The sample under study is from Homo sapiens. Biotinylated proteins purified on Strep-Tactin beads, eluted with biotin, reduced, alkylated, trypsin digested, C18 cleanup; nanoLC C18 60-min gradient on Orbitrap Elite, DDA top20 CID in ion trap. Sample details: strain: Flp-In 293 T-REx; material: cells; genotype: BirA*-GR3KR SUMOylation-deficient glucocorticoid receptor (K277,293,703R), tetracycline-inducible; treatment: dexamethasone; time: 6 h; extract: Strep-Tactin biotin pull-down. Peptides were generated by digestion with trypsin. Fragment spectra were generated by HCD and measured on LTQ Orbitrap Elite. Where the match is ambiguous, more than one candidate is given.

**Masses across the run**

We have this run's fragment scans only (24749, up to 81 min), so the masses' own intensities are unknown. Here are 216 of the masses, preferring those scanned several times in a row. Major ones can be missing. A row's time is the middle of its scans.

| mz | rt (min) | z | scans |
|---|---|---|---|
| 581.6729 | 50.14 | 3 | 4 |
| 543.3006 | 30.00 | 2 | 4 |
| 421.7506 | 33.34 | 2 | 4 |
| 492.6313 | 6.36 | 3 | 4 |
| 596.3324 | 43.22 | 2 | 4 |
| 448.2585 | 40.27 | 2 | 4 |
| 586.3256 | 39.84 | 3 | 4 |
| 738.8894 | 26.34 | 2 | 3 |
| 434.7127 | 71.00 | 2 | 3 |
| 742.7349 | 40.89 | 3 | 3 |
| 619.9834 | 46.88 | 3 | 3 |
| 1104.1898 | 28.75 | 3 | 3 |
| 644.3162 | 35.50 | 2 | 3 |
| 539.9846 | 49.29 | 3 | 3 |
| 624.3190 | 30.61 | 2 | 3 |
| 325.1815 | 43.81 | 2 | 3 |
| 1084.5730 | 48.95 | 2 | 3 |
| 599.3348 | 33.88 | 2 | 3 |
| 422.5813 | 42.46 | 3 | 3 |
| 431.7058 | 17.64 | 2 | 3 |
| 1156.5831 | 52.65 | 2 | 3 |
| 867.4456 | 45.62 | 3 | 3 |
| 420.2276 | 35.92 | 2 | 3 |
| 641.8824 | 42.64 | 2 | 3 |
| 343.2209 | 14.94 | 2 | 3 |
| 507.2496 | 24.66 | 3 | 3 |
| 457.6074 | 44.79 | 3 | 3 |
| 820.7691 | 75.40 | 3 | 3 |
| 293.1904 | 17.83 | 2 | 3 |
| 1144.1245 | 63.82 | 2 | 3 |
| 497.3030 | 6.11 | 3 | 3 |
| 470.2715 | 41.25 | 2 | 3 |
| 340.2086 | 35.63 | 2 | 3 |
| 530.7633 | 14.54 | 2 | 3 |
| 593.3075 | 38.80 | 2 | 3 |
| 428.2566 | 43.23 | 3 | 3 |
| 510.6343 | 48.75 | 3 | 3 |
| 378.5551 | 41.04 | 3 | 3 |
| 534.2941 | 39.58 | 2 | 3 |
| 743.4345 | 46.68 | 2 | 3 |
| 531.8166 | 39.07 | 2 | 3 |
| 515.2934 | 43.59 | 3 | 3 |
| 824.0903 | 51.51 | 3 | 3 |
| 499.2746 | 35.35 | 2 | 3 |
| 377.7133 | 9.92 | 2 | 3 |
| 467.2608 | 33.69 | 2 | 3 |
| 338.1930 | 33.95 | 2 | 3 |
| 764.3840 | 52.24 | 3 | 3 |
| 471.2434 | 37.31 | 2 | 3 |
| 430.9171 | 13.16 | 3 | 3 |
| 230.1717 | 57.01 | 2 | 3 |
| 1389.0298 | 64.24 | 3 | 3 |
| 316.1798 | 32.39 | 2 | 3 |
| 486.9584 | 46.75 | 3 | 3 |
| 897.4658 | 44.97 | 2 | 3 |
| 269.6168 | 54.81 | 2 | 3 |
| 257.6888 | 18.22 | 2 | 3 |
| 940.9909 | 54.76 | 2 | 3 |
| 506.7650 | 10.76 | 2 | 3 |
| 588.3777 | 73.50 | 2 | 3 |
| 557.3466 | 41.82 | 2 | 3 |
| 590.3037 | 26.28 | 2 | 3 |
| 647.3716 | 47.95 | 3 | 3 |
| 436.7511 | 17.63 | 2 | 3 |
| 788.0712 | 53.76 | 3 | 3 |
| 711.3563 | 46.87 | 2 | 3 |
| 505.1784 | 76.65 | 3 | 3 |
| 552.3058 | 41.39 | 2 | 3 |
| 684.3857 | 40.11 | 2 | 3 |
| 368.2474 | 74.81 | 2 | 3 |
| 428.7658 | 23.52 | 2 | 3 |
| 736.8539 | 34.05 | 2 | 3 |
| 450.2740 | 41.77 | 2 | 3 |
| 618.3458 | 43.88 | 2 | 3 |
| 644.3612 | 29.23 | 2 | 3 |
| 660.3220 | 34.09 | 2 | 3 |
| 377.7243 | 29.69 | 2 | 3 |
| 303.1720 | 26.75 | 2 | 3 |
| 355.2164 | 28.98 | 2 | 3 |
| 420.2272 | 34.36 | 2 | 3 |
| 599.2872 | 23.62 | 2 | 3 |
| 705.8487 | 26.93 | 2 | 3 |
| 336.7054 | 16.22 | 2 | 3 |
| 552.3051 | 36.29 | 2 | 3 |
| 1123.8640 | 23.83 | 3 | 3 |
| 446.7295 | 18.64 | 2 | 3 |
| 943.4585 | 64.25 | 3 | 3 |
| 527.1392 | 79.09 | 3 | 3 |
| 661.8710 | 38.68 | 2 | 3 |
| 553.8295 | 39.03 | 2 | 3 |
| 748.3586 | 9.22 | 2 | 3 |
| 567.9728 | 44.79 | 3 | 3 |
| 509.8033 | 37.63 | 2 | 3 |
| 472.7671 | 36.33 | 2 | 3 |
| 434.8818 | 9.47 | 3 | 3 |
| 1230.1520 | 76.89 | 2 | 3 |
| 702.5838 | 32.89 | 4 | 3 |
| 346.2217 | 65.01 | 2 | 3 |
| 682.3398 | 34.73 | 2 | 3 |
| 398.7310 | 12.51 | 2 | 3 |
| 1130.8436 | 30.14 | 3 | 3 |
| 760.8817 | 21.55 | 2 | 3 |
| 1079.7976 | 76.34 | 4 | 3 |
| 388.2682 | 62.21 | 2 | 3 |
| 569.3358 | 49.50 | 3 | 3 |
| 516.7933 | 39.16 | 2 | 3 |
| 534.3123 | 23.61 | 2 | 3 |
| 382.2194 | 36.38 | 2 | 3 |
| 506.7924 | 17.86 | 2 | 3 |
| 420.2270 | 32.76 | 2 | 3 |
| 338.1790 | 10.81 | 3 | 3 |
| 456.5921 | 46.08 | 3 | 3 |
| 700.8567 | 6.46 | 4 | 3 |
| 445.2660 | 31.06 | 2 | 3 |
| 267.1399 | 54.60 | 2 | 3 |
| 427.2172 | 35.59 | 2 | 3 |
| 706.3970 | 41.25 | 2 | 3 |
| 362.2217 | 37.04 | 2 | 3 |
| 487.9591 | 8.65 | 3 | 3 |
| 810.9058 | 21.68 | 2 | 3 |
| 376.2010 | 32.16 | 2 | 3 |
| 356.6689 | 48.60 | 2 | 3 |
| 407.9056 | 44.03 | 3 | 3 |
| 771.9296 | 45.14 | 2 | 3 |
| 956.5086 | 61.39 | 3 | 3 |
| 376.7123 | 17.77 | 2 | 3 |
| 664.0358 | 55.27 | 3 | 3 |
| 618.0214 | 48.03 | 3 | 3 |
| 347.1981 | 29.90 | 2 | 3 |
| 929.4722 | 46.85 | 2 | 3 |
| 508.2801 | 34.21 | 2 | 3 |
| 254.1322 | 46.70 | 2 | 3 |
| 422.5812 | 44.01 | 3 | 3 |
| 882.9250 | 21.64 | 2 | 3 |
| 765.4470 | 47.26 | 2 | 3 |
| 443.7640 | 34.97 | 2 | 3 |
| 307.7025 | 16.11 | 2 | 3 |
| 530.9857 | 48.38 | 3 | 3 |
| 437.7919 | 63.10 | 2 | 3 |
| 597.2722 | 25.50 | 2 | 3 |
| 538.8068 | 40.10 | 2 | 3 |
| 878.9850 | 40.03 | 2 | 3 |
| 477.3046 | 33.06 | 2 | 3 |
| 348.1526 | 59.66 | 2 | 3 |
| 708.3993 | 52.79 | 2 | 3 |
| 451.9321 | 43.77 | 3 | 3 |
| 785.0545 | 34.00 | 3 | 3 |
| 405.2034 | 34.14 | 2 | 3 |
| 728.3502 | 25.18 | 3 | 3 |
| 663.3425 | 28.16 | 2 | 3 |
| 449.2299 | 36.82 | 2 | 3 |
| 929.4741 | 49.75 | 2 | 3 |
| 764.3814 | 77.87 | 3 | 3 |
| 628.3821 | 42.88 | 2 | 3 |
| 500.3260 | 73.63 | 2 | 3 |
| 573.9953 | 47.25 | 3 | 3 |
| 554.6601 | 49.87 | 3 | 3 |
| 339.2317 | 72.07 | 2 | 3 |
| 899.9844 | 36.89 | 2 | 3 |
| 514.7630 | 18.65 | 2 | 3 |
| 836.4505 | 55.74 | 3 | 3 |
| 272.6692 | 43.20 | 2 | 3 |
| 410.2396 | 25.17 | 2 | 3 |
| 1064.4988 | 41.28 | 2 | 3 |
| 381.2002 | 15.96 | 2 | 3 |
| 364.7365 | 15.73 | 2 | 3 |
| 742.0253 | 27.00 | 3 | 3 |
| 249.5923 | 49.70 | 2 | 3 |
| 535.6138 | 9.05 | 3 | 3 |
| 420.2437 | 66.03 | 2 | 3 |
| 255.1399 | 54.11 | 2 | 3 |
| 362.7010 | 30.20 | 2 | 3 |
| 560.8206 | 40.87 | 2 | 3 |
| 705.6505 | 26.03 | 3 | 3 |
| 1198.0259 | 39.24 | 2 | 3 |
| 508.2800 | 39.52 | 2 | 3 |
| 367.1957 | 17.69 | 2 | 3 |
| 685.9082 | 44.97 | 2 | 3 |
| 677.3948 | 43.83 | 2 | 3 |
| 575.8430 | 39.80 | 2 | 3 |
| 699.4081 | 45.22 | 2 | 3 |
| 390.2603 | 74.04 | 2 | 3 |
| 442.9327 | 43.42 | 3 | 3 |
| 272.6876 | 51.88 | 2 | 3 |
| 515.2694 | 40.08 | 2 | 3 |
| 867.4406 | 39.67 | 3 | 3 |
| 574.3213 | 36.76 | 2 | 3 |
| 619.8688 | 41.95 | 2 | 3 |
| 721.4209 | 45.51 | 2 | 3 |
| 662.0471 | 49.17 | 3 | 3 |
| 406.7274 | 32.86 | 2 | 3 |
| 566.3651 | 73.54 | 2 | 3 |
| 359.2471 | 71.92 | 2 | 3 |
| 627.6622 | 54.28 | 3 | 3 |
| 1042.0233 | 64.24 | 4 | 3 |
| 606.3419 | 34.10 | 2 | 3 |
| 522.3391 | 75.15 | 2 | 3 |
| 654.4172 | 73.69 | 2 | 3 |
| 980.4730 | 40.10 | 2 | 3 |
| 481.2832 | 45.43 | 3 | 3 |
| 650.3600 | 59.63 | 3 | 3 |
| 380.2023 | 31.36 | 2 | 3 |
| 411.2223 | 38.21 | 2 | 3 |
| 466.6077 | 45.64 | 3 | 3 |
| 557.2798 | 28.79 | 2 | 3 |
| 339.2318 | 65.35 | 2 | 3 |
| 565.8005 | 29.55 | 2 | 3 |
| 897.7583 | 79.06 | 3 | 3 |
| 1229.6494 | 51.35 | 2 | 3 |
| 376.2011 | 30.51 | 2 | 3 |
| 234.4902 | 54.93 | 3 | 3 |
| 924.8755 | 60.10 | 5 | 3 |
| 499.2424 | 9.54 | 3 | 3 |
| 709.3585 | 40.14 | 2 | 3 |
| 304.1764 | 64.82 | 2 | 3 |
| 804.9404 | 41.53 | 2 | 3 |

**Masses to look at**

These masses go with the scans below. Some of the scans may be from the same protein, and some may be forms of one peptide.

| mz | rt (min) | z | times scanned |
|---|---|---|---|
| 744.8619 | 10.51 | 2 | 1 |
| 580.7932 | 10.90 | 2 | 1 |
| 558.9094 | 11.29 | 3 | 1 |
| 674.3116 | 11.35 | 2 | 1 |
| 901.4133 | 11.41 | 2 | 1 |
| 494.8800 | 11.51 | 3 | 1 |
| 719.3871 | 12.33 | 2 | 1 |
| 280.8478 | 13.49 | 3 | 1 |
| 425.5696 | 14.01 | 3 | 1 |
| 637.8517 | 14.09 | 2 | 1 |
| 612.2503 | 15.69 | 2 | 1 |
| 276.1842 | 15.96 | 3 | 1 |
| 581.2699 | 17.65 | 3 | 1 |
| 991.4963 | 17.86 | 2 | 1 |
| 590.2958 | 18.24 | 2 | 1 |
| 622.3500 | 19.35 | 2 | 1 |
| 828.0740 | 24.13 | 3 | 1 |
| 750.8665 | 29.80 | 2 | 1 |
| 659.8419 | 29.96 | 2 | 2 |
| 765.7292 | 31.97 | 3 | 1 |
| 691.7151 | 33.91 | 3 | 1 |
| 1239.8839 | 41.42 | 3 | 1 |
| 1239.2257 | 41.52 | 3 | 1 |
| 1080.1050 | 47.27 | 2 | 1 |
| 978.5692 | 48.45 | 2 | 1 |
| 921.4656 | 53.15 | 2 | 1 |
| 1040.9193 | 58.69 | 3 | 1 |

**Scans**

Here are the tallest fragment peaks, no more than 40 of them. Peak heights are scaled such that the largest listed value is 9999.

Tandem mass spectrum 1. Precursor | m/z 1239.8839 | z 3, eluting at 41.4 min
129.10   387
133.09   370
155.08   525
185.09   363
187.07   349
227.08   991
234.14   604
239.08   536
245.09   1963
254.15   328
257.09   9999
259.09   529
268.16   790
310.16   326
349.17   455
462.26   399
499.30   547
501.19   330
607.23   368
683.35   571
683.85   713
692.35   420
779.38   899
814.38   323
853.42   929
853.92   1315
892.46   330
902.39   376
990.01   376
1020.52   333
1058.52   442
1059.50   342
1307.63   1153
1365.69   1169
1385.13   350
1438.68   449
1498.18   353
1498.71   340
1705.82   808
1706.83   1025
Assigned peaks:
y(2) +SK 234.14
y(3) +D 349.17
y(4) +L 462.26
y(6) +TE 692.35
y(7) +S 779.38
y(8) +L 892.46
y(9) +Q 1020.52
y(12) +GTE 1307.63
y(13) +M 1438.68
y(16) +PGL 1705.82
y(16) 2+ 853.42
b(2) +GE 187.07
b(5) +EQY 607.23
y(1)-H2O 129.10
int PGL 268.16
y(16) 2+ iso1 853.92
y(16) iso1 1706.83
Possible identities:
1. GEEQYGADGETEGQGLDTTAPGLMGTEQLSTELDSK as its M+3 isotope 65%
2. GEEQYGADGETEGQ(deam)GLDTTAPGLMGTEQLSTELDSK as its M+2 isotope 20%
A deamidated peptide is hard to tell from a heavier isotope of the unmodified one.

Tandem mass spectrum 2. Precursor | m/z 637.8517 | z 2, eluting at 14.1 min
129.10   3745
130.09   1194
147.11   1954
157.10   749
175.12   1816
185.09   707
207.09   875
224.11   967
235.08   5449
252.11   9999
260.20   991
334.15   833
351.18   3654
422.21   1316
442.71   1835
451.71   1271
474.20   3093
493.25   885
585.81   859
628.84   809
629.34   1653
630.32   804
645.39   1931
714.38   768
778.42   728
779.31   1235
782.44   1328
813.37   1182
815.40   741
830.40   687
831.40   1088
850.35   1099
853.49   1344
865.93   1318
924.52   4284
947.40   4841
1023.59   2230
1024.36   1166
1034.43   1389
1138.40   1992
Assigned peaks:
y(1) +K 147.11
y(2) +L 260.20
y(6) 645.39
y(7) +H 782.44
y(8) +A 853.49
y(9) +A 924.52
y(10) +V 1023.59
b(2) +NH 252.11
b(3) +V 351.18
b(4) +A 422.21
b(5) +A 493.25
b(8) +HGQ 815.40
b(9) 2+ +S 451.71
y(1)-H2O 129.10
y(1)-NH3 130.09
b(2)-NH3 235.08
b(3)-NH3 334.15
b(9)-H2O 2+ 442.71
a(2) 224.11
parent-NH3 2+ 629.34
Possible identities:
1. NHVAAHGQSLLK 99%
Another precursor seems to contribute: AGLSPANC(cam)QSDR [z=2] - y(1) 175.12, y(6) 779.31, y(7) 850.35, y(8) 947.40, y(9) 1034.43

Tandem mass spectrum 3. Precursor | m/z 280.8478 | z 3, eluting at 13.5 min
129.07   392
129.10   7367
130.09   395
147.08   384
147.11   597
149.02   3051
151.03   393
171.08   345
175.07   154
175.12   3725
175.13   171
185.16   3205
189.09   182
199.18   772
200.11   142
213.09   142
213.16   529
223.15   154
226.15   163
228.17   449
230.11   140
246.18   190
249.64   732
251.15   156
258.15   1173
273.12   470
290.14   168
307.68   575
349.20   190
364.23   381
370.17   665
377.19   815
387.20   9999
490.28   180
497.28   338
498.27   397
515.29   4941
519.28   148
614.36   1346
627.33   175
Assigned peaks:
y(1) +R 175.12
y(2) +D 290.14
y(3) +P 387.20
y(4) +K 515.29
y(4) 2+ 258.15
y(5) +V 614.36
y(5) 2+ 307.68
y(6) 2+ +L 364.23
y(2)-NH3 273.12
y(3)-NH3 370.17
y(4)-H2O 497.28
y(4)-NH3 498.27
y(4)-NH3 2+ 249.64
a(2) 199.18
int LV-CO 185.16
int PD 213.09
int LV 213.16
int KP 226.15
int VK 228.17
Possible identities:
1. ILVKPDR 99%

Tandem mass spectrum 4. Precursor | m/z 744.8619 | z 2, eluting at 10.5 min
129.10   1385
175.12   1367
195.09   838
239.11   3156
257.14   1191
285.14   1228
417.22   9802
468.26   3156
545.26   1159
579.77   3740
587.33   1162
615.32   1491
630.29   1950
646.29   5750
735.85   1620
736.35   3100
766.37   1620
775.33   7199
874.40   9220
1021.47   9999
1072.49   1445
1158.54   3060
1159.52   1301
Assigned peaks:
y(1) +R 175.12
y(4) +AGN 417.22
y(7) +GGD 646.29
y(8) +E 775.33
y(9) +V 874.40
y(10) +F 1021.47
y(11) +H 1158.54
y(11) 2+ 579.77
y(12) 2+ +T 630.29
b(4) 468.26
b(5) +F 615.32
a(5) 587.33
parent-H2O 2+ 735.85
parent-NH3 2+ 736.35
int TH 239.11
int HF-CO 257.14
int HF 285.14
Possible identities:
1. KTTHFVEGGDAGNR 99%

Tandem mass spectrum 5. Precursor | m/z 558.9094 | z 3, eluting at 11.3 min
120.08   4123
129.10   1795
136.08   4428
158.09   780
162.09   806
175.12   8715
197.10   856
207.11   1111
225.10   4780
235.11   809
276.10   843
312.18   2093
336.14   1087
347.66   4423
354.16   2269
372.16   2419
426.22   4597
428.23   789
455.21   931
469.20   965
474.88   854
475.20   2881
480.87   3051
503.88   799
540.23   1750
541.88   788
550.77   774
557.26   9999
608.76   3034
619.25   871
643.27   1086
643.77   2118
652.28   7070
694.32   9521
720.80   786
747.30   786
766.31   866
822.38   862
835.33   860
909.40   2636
Assigned peaks:
y(1) +R 175.12
y(2) +H 312.18
y(3) +N 426.22
y(4) +M 557.26
y(5) +H 694.32
y(5) 2+ 347.66
y(6) +Q 822.38
y(7) +S 909.40
y(7) 2+ 455.21
y(10) 2+ +GSY 608.76
y(11) 2+ +S 652.28
y(12) 2+ +H 720.80
y(12) 3+ 480.87
b(2) +FS 235.11
b(3) +H 372.16
b(7) 766.31
y(1)-NH3 158.09
y(4)-NH3 540.23
y(11)-H2O 2+ 643.27
y(11)-NH3 2+ 643.77
b(3)-H2O 354.16
b(8)-H2O 835.33
a(2) 207.11
int SH-CO 197.10
int SH 225.10
immonium F 120.08
immonium Y 136.08
Possible identities:
1. FSHSGSYSQHMNHR 99%

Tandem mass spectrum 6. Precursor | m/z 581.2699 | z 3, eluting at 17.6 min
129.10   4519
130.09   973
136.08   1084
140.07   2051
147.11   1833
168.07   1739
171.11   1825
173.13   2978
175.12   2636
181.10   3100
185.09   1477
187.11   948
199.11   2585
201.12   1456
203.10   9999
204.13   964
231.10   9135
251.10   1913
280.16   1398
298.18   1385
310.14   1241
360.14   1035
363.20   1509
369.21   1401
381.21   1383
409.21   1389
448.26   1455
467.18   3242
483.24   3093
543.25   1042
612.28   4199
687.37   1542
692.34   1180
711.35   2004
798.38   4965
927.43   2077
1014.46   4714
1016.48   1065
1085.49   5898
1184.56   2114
Assigned peaks:
y(1) +R 175.12
y(4) +NGH 483.24
y(5) +E 612.28
y(6) +V 711.35
y(7) +S 798.38
y(8) +E 927.43
y(9) +S 1014.46
y(10) +A 1085.49
y(10) 2+ 543.25
y(11) +V 1184.56
b(2) +TE 231.10
b(3) +E 360.14
a(2) 203.10
int VA 171.11
int TV-CO 173.13
int PT-H2O 181.10
int SV 187.11
int PT 199.11
int TV 201.12
int PTV-H2O 280.16
int PTV 298.18
int PTVA 369.21
Possible identities:
1. TEEPTVASESVENGHR 99%

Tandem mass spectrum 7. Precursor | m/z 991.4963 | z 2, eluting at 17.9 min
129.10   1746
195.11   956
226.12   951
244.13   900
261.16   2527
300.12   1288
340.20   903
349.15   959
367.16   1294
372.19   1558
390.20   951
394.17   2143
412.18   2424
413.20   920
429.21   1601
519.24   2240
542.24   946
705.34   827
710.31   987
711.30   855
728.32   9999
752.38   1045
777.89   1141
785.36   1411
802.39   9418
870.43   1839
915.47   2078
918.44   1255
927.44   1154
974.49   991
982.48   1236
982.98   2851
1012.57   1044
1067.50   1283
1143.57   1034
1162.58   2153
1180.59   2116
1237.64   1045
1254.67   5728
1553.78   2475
Assigned peaks:
y(2) +NK 261.16
y(3) +E 390.20
y(4) +E 519.24
y(6) +SV 705.34
y(7) +P 802.39
y(8) +L 915.47
y(11) +PNK 1254.67
y(14) +PSD 1553.78
y(17) 2+ +DGQ 927.44
b(2) +KD 244.13
b(4) +GQ 429.21
b(7) +PSD 728.32
b(10) +PNK 1067.50
b(11) +L 1180.59
b(17) 2+ 918.44
y(1)-H2O 129.10
y(3)-H2O 372.19
y(7)-NH3 785.36
y(11)-NH3 1237.64
b(2)-H2O 226.12
b(4)-NH3 412.18
b(7)-H2O 710.31
b(7)-NH3 711.30
b(11)-H2O 1162.58
parent-H2O 2+ 982.48
parent-NH3 2+ 982.98
int PSD 300.12
int PNK 340.20
int PSVEE 542.24
Possible identities:
1. KDGQPSDPNKLPSVEENK 99%

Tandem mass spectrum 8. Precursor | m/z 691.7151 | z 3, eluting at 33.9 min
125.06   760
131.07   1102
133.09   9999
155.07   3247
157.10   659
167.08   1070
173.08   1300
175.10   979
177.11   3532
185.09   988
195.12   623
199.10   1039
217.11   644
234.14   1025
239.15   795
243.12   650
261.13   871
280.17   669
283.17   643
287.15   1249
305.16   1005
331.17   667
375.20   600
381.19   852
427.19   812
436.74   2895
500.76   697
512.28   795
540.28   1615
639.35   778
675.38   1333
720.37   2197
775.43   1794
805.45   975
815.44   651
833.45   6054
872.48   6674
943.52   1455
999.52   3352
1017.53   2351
Assigned peaks:
y(2) +SK 234.14
y(7) 775.43
y(8) +P 872.48
y(8) 2+ 436.74
y(9) +A 943.52
b(2) +VG 157.10
b(4) +SH 381.19
b(7) +PEL 720.37
b(8) +L 833.45
b(10) +PS 1017.53
b(8)-H2O 815.44
b(10)-H2O 999.52
a(8) 805.45
int PS-H2O 167.08
int PS 185.09
int PSQN 427.19
int PSQNL 540.28
int PSQNLV 639.35
Possible identities:
1. VGSHPELLPSIAPSQNLVSK 90%

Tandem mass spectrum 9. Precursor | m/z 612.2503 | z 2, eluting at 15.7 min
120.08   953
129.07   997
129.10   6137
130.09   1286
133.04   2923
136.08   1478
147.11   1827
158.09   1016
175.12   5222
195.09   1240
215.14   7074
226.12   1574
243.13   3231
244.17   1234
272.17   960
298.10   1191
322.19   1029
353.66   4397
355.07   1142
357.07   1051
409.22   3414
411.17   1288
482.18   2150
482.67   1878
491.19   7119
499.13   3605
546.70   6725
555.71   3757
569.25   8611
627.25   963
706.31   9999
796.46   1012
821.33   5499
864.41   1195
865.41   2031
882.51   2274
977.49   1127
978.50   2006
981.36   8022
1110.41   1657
Assigned peaks:
y(1) +R 175.12
y(2) +F 322.19
y(3) +S 409.22
y(4) +C(cam) 569.25
y(5) +H 706.31
y(5) 2+ 353.66
y(6) +D 821.33
y(6) 2+ 411.17
y(7) +C(cam) 981.36
y(7) 2+ 491.19
y(8) +E 1110.41
y(8) 2+ 555.71
b(2) +LE 243.13
y(1)-NH3 158.09
y(7)-H2O 2+ 482.18
y(7)-NH3 2+ 482.67
y(8)-H2O 2+ 546.70
a(2) 215.14
int HC(cam) 298.10
immonium F 120.08
immonium C(cam) 133.04
Possible identities:
1. LEC(cam)DHC(cam)SFR 99%

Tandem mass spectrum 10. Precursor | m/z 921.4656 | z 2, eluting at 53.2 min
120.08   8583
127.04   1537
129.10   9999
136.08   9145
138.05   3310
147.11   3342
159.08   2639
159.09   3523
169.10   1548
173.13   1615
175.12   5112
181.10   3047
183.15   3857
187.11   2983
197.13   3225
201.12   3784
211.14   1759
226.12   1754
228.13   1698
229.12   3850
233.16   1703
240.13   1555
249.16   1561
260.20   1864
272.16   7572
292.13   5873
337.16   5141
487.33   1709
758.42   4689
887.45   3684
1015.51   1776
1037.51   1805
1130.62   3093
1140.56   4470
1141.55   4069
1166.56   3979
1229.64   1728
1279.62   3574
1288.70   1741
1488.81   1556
Assigned peaks:
y(1) +K 147.11
y(2) +L 260.20
y(4) +NL 487.33
y(8) 1037.51
y(9) +E 1166.56
y(10) +L 1279.62
b(2) +SA 159.08
b(3) +I 272.16
y(1)-H2O 129.10
immonium Y 136.08
Possible identities:
1. SAIYQLEEEYENLLK 95%

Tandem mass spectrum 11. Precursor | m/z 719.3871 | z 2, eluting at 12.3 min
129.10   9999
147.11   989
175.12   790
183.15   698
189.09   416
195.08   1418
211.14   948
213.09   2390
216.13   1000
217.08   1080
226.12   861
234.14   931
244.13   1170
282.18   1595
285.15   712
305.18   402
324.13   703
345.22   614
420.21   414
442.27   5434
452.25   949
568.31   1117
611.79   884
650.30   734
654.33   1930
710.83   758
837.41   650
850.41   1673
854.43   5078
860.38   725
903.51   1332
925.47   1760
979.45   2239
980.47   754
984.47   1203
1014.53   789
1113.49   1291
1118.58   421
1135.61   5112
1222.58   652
Assigned peaks:
y(1) +K 147.11
y(3) +PT 345.22
y(4) +P 442.27
y(8) 854.43
y(9) +A 925.47
y(11) +PL 1135.61
y(11) 2+ 568.31
y(1)-H2O 129.10
y(8)-NH3 837.41
y(11)-NH3 1118.58
b(3)-H2O 285.15
int PLA 282.18
Possible identities:
1. SSKPLAPNSNPPTK 90%
Another precursor seems to contribute: SEDKESLTEDASK [z=2] - b(2) 217.08, y(2) 234.14, y(3) 305.18, y(4) 420.21, y(6) 650.30, y(8) 850.41, y(9) 979.45, y(11) 1222.58

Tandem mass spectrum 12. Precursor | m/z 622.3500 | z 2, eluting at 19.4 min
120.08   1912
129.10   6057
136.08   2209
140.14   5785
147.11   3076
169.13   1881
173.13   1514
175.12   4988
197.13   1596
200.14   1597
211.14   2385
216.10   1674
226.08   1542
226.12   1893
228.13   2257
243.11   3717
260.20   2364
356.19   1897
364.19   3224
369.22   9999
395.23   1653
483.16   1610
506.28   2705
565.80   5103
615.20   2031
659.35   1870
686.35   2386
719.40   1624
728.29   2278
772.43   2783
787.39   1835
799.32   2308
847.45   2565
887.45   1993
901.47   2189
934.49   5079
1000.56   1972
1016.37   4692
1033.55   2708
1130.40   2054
Assigned peaks:
y(1) +R 175.12
y(3) +PP 369.22
y(4) +H 506.28
y(6) +NV 719.40
y(7) +Q 847.45
y(8) +S 934.49
y(9) +V 1033.55
y(10) 2+ +P 565.80
b(2) +LP 211.14
Possible identities:
1. LPVSQNVHPPR 99%

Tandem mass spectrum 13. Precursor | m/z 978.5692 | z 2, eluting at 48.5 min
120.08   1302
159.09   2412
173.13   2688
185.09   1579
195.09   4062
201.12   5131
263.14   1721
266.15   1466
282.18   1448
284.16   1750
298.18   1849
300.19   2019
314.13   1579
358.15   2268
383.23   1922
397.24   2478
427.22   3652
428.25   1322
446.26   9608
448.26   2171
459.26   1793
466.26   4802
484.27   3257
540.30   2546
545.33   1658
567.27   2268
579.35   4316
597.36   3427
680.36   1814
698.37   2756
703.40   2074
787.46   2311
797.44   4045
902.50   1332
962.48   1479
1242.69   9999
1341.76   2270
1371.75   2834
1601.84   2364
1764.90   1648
Assigned peaks:
y(4) 446.26
y(5) +V 545.33
y(7) +SA 703.40
y(12) 1242.69
y(13) +V 1341.76
b(2) +SI 201.12
b(3) +V 300.19
y(4)-H2O 428.25
b(3)-H2O 282.18
b(4)-H2O 383.23
b(5)-H2O 484.27
b(6)-H2O 597.36
a(2) 173.13
int PS 185.09
int VPS-H2O 266.15
int VPS 284.16
int VPT 298.18
int PSE 314.13
int LVPS 397.24
int PSEL 427.22
int PSELI 540.30
Possible identities:
1. SIVTTLVPSELISAVPTTK 90%

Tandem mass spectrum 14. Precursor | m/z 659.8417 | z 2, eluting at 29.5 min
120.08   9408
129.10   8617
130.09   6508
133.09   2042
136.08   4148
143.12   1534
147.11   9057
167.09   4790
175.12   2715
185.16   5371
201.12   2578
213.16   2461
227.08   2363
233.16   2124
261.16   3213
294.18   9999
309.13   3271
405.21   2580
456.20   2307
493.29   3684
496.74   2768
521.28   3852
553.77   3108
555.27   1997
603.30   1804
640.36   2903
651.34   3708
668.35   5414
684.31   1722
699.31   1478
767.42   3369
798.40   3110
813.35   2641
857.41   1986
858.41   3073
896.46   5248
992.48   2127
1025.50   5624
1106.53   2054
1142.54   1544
Assigned peaks:
y(1) +K 147.11
y(2) +F 294.18
y(5) +VEE 651.34
y(6) +F 798.40
y(7) +H(cam) 992.48
y(7) 2+ 496.74
y(8) +N 1106.53
y(8) 2+ 553.77
y(9) 2+ +V 603.30
b(2) +LV 213.16
b(4) +NH(cam) 521.28
b(5) +F 668.35
b(6) +V 767.42
b(7) +E 896.46
b(8) +E 1025.50
y(1)-H2O 129.10
y(1)-NH3 130.09
y(3)-H2O 405.21
a(2) 185.16
a(4) 493.29
a(5) 640.36
int NH(cam) 309.13
int NH(cam)F 456.20
int VNH(cam)F 555.27
immonium F 120.08
Possible identities:
1. LVNH(cam)FVEEFK 90%

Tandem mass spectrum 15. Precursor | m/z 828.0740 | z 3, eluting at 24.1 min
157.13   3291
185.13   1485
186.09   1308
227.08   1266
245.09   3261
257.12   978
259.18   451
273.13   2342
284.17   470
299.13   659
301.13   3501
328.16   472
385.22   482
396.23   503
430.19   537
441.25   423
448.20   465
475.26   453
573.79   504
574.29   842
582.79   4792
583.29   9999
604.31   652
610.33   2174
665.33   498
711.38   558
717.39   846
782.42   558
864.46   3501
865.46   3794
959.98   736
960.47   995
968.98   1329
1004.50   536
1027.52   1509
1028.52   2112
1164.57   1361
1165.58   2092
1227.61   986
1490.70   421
Assigned peaks: none
Possible identities: unassigned

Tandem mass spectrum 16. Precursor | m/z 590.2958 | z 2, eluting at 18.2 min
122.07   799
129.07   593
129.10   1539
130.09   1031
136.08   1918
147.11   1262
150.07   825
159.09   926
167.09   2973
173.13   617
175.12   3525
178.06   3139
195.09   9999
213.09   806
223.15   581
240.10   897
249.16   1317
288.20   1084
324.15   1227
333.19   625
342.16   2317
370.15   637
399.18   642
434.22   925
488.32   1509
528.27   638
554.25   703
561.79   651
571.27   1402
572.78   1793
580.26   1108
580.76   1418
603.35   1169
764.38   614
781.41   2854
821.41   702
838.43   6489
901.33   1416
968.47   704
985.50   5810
Assigned peaks:
y(1) +R 175.12
y(3) +C(cam)V 434.22
y(4) +H 571.27
y(6) +PI 781.41
y(7) +G 838.43
y(8) +F 985.50
y(9) 2+ +H 561.79
b(2) +GH 195.09
b(3) +F 342.16
b(4) +G 399.18
y(4)-NH3 554.25
y(7)-NH3 821.41
y(8)-NH3 968.47
b(3)-H2O 324.15
a(2) 167.09
Possible identities:
1. GHFGPIHC(cam)VR 99%

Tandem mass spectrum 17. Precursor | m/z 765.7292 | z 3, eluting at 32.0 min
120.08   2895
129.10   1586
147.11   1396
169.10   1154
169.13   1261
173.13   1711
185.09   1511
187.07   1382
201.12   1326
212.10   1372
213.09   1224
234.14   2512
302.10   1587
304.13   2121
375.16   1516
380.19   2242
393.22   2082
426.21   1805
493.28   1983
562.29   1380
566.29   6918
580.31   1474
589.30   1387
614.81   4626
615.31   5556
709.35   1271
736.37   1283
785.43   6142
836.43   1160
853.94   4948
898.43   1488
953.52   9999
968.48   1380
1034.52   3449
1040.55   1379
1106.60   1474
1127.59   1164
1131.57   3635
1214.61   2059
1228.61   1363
Assigned peaks:
y(7) 785.43
y(7) 2+ 393.22
y(9) +PA 953.52
y(10) +S 1040.55
y(11) +S 1127.59
y(12) +S 1214.61
y(17) 2+ 853.94
b(6) 589.30
b(10) 968.48
b(3)-H2O 304.13
b(4)-H2O 375.16
int PPNA 380.19
int PPNAL 493.28
int PPNALS 580.31
immonium F 120.08
Possible identities:
1. FSSAPVPPNALSSSPAPNIQTGR 90%

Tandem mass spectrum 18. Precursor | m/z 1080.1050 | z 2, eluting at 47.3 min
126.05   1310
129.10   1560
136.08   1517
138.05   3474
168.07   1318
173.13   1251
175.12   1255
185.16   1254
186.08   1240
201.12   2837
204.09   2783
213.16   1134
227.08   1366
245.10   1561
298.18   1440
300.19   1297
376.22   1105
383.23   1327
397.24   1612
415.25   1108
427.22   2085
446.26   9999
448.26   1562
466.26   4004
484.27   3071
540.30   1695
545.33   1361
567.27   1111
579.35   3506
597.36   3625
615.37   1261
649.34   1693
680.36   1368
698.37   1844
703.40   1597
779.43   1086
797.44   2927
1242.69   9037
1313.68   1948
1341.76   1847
Assigned peaks: none
Possible identities: unknown

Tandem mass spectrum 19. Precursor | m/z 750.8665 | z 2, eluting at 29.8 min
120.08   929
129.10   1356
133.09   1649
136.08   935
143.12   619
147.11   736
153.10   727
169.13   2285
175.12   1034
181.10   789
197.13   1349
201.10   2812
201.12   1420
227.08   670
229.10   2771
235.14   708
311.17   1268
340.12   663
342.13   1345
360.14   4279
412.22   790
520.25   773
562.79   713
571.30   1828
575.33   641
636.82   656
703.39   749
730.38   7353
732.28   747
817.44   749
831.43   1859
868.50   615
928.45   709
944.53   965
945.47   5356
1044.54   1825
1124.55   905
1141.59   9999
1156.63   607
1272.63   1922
Assigned peaks:
y(1) +R 175.12
y(5) 520.25
y(7) +PL 730.38
y(8) +T 831.43
y(9) +N 945.47
y(10) +V 1044.54
y(11) +P 1141.59
y(11) 2+ 571.30
y(12) +M 1272.63
y(12) 2+ 636.82
b(2) +MP 229.10
b(3) +M 360.14
y(9)-NH3 928.45
y(11)-NH3 2+ 562.79
b(3)-H2O 342.13
a(2) 201.10
int PV-CO 169.13
int PV 197.13
int PVN 311.17
int PVNT 412.22
Possible identities:
1. MPMPVNTPLGSNSR 99%

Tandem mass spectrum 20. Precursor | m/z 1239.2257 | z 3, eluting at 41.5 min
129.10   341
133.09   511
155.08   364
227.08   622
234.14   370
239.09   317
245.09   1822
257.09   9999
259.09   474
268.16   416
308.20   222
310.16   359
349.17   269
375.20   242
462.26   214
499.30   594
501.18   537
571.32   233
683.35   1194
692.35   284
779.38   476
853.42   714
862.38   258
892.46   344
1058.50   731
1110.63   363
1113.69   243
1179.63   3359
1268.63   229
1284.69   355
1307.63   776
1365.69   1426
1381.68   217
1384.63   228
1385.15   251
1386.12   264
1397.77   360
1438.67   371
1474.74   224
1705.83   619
Assigned peaks:
y(2) +SK 234.14
y(3) +D 349.17
y(4) +L 462.26
y(6) +TE 692.35
y(7) +S 779.38
y(8) +L 892.46
y(12) 1307.63
y(13) +M 1438.67
y(16) +PGL 1705.83
y(16) 2+ 853.42
y(1)-H2O 129.10
Possible identities:
1. GEEQYGADGETEGQGLDTTAPGLMGTEQLSTELDSK as its M+1 isotope 85%

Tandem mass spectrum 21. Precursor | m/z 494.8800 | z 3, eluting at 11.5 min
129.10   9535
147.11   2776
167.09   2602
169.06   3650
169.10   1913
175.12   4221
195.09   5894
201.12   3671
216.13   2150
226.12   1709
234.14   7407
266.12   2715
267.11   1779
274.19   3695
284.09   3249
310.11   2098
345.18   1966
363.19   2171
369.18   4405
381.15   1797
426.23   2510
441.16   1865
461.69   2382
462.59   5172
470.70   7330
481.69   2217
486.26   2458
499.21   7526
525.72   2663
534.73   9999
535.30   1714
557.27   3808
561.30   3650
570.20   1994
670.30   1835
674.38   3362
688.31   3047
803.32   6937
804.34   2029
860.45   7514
Assigned peaks:
y(1) +K 147.11
y(2) +S 234.14
y(3) +E 363.19
y(5) +GH 557.27
y(6) +M 688.31
y(8) 2+ +HD 470.70
y(9) 2+ +G 499.21
y(10) 2+ +A 534.73
y(1)-H2O 129.10
y(2)-H2O 216.13
y(3)-H2O 345.18
y(6)-H2O 670.30
y(10)-H2O 2+ 525.72
b(2)-H2O 169.06
b(3)-H2O 284.09
int GH-CO 167.09
int GH 195.09
int AGH 266.12
int HE 267.11
int GHD 310.11
int AGHD 381.15
int GHDM 441.16
Possible identities:
1. EGDLAGHDMGHESK 99%

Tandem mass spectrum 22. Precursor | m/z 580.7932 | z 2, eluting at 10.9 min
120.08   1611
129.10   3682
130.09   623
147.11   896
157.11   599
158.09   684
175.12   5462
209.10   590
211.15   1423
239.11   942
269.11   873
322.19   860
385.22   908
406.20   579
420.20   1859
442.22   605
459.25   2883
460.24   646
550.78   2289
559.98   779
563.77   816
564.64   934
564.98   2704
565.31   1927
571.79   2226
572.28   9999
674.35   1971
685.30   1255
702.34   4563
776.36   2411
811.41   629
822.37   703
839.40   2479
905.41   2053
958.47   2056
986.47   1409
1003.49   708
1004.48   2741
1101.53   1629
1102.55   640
Assigned peaks:
y(1) +R 175.12
y(2) +F 322.19
y(3) +H 459.25
y(6) +TSE 776.36
y(7) +E 905.41
y(8) +V 1004.48
b(3) +RVE 385.22
b(6) +TSE 702.34
b(7) +H 839.40
b(7) 2+ 420.20
b(8) +F 986.47
y(1)-H2O 157.11
y(1)-NH3 158.09
y(3)-NH3 442.22
b(7)-NH3 822.37
a(6) 674.35
a(8) 958.47
parent-H2O 2+ 571.79
parent-NH3 2+ 572.28
immonium F 120.08
Possible identities:
1. RVETSEHFR 99%

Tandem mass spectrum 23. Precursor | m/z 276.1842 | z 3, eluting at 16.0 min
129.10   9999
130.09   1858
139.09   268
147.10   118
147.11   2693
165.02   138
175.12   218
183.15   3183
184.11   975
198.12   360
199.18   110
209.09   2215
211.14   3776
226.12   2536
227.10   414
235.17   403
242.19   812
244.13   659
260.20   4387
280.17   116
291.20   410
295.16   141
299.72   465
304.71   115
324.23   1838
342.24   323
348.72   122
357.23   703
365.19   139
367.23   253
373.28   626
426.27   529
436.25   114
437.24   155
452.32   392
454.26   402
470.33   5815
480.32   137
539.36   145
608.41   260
Assigned peaks:
y(1) +K 147.11
y(2) +L 260.20
y(3) +I 373.28
y(4) +P 470.33
y(5) 2+ +K 299.72
y(6) 2+ +D 357.23
b(4) 454.26
y(1)-H2O 129.10
y(1)-NH3 130.09
y(2)-H2O 242.19
y(4)-H2O 452.32
y(5)-NH3 2+ 291.20
b(4)-H2O 436.25
b(4)-NH3 437.24
a(4) 426.27
int PIL 324.23
Possible identities:
1. IDKPILK 80%
2. DIKPIIK 5%
The evidence is split between these peptides.

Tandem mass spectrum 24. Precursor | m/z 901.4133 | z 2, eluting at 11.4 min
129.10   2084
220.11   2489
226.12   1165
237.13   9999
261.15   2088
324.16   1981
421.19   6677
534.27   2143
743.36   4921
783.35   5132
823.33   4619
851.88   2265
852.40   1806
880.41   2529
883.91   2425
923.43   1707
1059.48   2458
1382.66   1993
Assigned peaks:
y(2) +NK 261.15
y(3) +C(cam) 421.19
y(4) +L 534.27
y(6) +C(cam)E 823.33
y(8) +HV 1059.48
y(13) 2+ 783.35
y(14) 2+ +H 851.88
b(2) +VH 237.13
b(3) +S 324.16
b(7) 743.36
b(8) +H 880.41
y(1)-H2O 129.10
Possible identities:
1. VHSQGPHHVC(cam)ELC(cam)NK 99%

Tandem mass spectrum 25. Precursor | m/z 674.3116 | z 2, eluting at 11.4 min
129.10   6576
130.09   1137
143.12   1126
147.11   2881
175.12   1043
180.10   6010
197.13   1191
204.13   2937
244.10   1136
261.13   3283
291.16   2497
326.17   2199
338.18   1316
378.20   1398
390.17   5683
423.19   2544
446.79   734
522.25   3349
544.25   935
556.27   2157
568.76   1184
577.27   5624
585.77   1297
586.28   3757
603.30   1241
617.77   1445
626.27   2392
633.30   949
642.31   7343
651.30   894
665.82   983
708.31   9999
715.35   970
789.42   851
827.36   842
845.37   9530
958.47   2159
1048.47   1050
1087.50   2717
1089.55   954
Assigned peaks:
y(1) +K 147.11
y(2) +G 204.13
y(3) +S 291.16
y(4) +S 378.20
y(6) +GS 522.25
y(7) +E 651.30
y(8) +G 708.31
y(9) +H 845.37
y(9) 2+ 423.19
y(11) +EL 1087.50
y(11) 2+ 544.25
y(12) 2+ +M(ox) 617.77
b(2) +LM(ox) 261.13
b(3) +E 390.17
y(1)-H2O 129.10
y(1)-NH3 130.09
y(9)-H2O 827.36
y(12)-CH4SO 2+ 585.77
b(2)-CH4SO 197.13
b(3)-CH4SO 326.17
parent-CH4SO 2+ 642.31
Possible identities:
1. LM(ox)ELHGEGSSSGK 99%

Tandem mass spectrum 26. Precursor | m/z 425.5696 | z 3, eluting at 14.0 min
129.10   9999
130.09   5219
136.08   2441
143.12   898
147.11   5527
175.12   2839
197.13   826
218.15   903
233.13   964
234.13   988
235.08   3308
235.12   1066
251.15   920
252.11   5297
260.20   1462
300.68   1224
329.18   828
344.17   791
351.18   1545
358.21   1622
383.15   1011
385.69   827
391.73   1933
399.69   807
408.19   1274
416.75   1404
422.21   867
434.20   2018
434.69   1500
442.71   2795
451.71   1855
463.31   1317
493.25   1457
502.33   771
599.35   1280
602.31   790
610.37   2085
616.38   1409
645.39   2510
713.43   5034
The same neutral mass as scan 2, in a different charge state and at about the same time. Shared peaks include that scan's b(2), b(3), b(4), b(5), b(9) 2+, y(1), y(2) and y(6).
Assigned peaks:
y(1) +K 147.11
y(2) +L 260.20
y(6) 645.39
y(7) 2+ +H 391.73
b(2) +NH 252.11
b(3) +V 351.18
b(4) +A 422.21
b(5) +A 493.25
b(7) 2+ +HG 344.17
b(8) 2+ +Q 408.19
b(9) 2+ +S 451.71
y(1)-H2O 129.10
y(1)-NH3 130.09
b(2)-NH3 235.08
b(8)-NH3 2+ 399.69
b(9)-H2O 2+ 442.71
int QSL 329.18
Possible identities:
1. NHVAAHGQSLLK 99%

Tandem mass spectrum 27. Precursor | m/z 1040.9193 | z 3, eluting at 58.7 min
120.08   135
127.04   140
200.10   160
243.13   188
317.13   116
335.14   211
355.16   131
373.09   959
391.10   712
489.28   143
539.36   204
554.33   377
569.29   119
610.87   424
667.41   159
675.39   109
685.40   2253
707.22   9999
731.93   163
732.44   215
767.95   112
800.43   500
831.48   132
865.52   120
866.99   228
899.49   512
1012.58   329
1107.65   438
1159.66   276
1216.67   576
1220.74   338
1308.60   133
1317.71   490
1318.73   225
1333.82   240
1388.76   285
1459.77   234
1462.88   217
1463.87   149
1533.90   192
Assigned peaks:
y(4) 489.28
y(6) +PV 685.40
y(7) +D 800.43
y(8) +V 899.49
y(9) +I 1012.58
y(11) +GF 1216.67
y(12) +T 1317.71
y(13) +A 1388.76
y(14) +A 1459.77
b(5) 539.36
b(9) 865.52
b(11) +LE 1107.65
b(11) 2+ 554.33
b(12) +L 1220.74
b(12) 2+ 610.87
b(13) +L 1333.82
b(13) 2+ 667.41
b(14) +E 1462.88
b(14) 2+ 731.93
b(15) +A 1533.90
b(16) 2+ +Q 831.48
b(17) 2+ +A 866.99
int PGTALE 569.29
immonium F 120.08
b(14) 2+ iso1 732.44
Possible identities:
1. IGLVRPGTALELLEAQAATGFIVDPVSNLR 99%

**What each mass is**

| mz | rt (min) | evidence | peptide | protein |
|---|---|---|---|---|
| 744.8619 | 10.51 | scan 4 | KTTHFVEGGDAGNR | RPL7 |
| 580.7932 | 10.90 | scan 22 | RVETSEHFR | TMPO |
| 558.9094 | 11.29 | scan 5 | FSHSGSYSQHMNHR | ZEB2 (or a close relative) |
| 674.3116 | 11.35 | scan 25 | LM(ox)ELHGEGSSSGK | RPS3A |
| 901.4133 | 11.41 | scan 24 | VHSQGPHHVC(cam)ELC(cam)NK | MAZ |
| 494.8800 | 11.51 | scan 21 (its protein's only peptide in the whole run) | EGDLAGHDMGHESK | DACH1 (rests on one peptide) |
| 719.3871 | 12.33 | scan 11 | SSKPLAPNSNPPTK | ZEB2 |
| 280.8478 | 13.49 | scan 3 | ILVKPDR | MRPL11 |
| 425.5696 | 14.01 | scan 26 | NHVAAHGQSLLK | CHAMP1 |
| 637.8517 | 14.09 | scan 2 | NHVAAHGQSLLK | CHAMP1 |
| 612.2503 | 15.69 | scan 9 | LEC(cam)DHC(cam)SFR | CHAMP1 |
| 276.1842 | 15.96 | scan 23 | IDKPILK (uncertain) | - |
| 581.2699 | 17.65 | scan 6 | TEEPTVASESVENGHR | NCOA6 |
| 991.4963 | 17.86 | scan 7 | KDGQPSDPNKLPSVEENK | NCOA6 |
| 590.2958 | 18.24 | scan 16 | GHFGPIHC(cam)VR | STRAP |
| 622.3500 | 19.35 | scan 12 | LPVSQNVHPPR | NCOA6 |
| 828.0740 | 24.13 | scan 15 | not assigned | - |
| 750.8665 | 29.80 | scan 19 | MPMPVNTPLGSNSR | NCOA6 |
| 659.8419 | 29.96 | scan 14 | LVNH(cam)FVEEFK | HSPA1A |
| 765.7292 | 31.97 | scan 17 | FSSAPVPPNALSSSPAPNIQTGR | NCOA6 |
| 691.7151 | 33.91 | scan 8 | VGSHPELLPSIAPSQNLVSK | NCOA6 |
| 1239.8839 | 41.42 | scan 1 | GEEQYGADGETEGQGLDTTAPGLMGTEQLSTELDSK as its M+3 isotope (uncertain) | NCOA6 |
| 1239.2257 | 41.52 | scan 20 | GEEQYGADGETEGQGLDTTAPGLMGTEQLSTELDSK as its M+1 isotope | NCOA6 |
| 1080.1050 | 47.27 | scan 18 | not assigned | - |
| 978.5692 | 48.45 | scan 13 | SIVTTLVPSELISAVPTTK | NCOA6 |
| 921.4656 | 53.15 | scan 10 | SAIYQLEEEYENLLK | DSP |
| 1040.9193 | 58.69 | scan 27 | IGLVRPGTALELLEAQAATGFIVDPVSNLR | DSP |

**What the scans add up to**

- Scans 1, 6, 7, 8, 12, 13, 17, 19 and 20: 8 peptides of Nuclear receptor coactivator 6 (NCOA6, Q14686). These scans cover residues 1048-1058, 1097-1110, 1460-1477, 1708-1730, 1842-1877, 1916-1934, 1954-1973 and 2020-2035 of its 2063 residues.
- Scans 2, 9 and 26: 2 peptides of Chromosome alignment-maintaining phosphoprotein 1 (CHAMP1, Q96JM3). These scans cover residues 14-22 and 755-766 of its 812 residues.
- Scans 5 and 11: 2 peptides of Zinc finger E-box-binding homeobox 2 (ZEB2, O60315). These scans cover residues 711-724 and 1064-1077 of its 1214 residues. 1 of the peptides could also come from a close relative.
- Scans 10 and 27: 2 peptides of Desmoplakin (DSP, P15924). These scans cover residues 246-260 and 2280-2309 of its 2871 residues.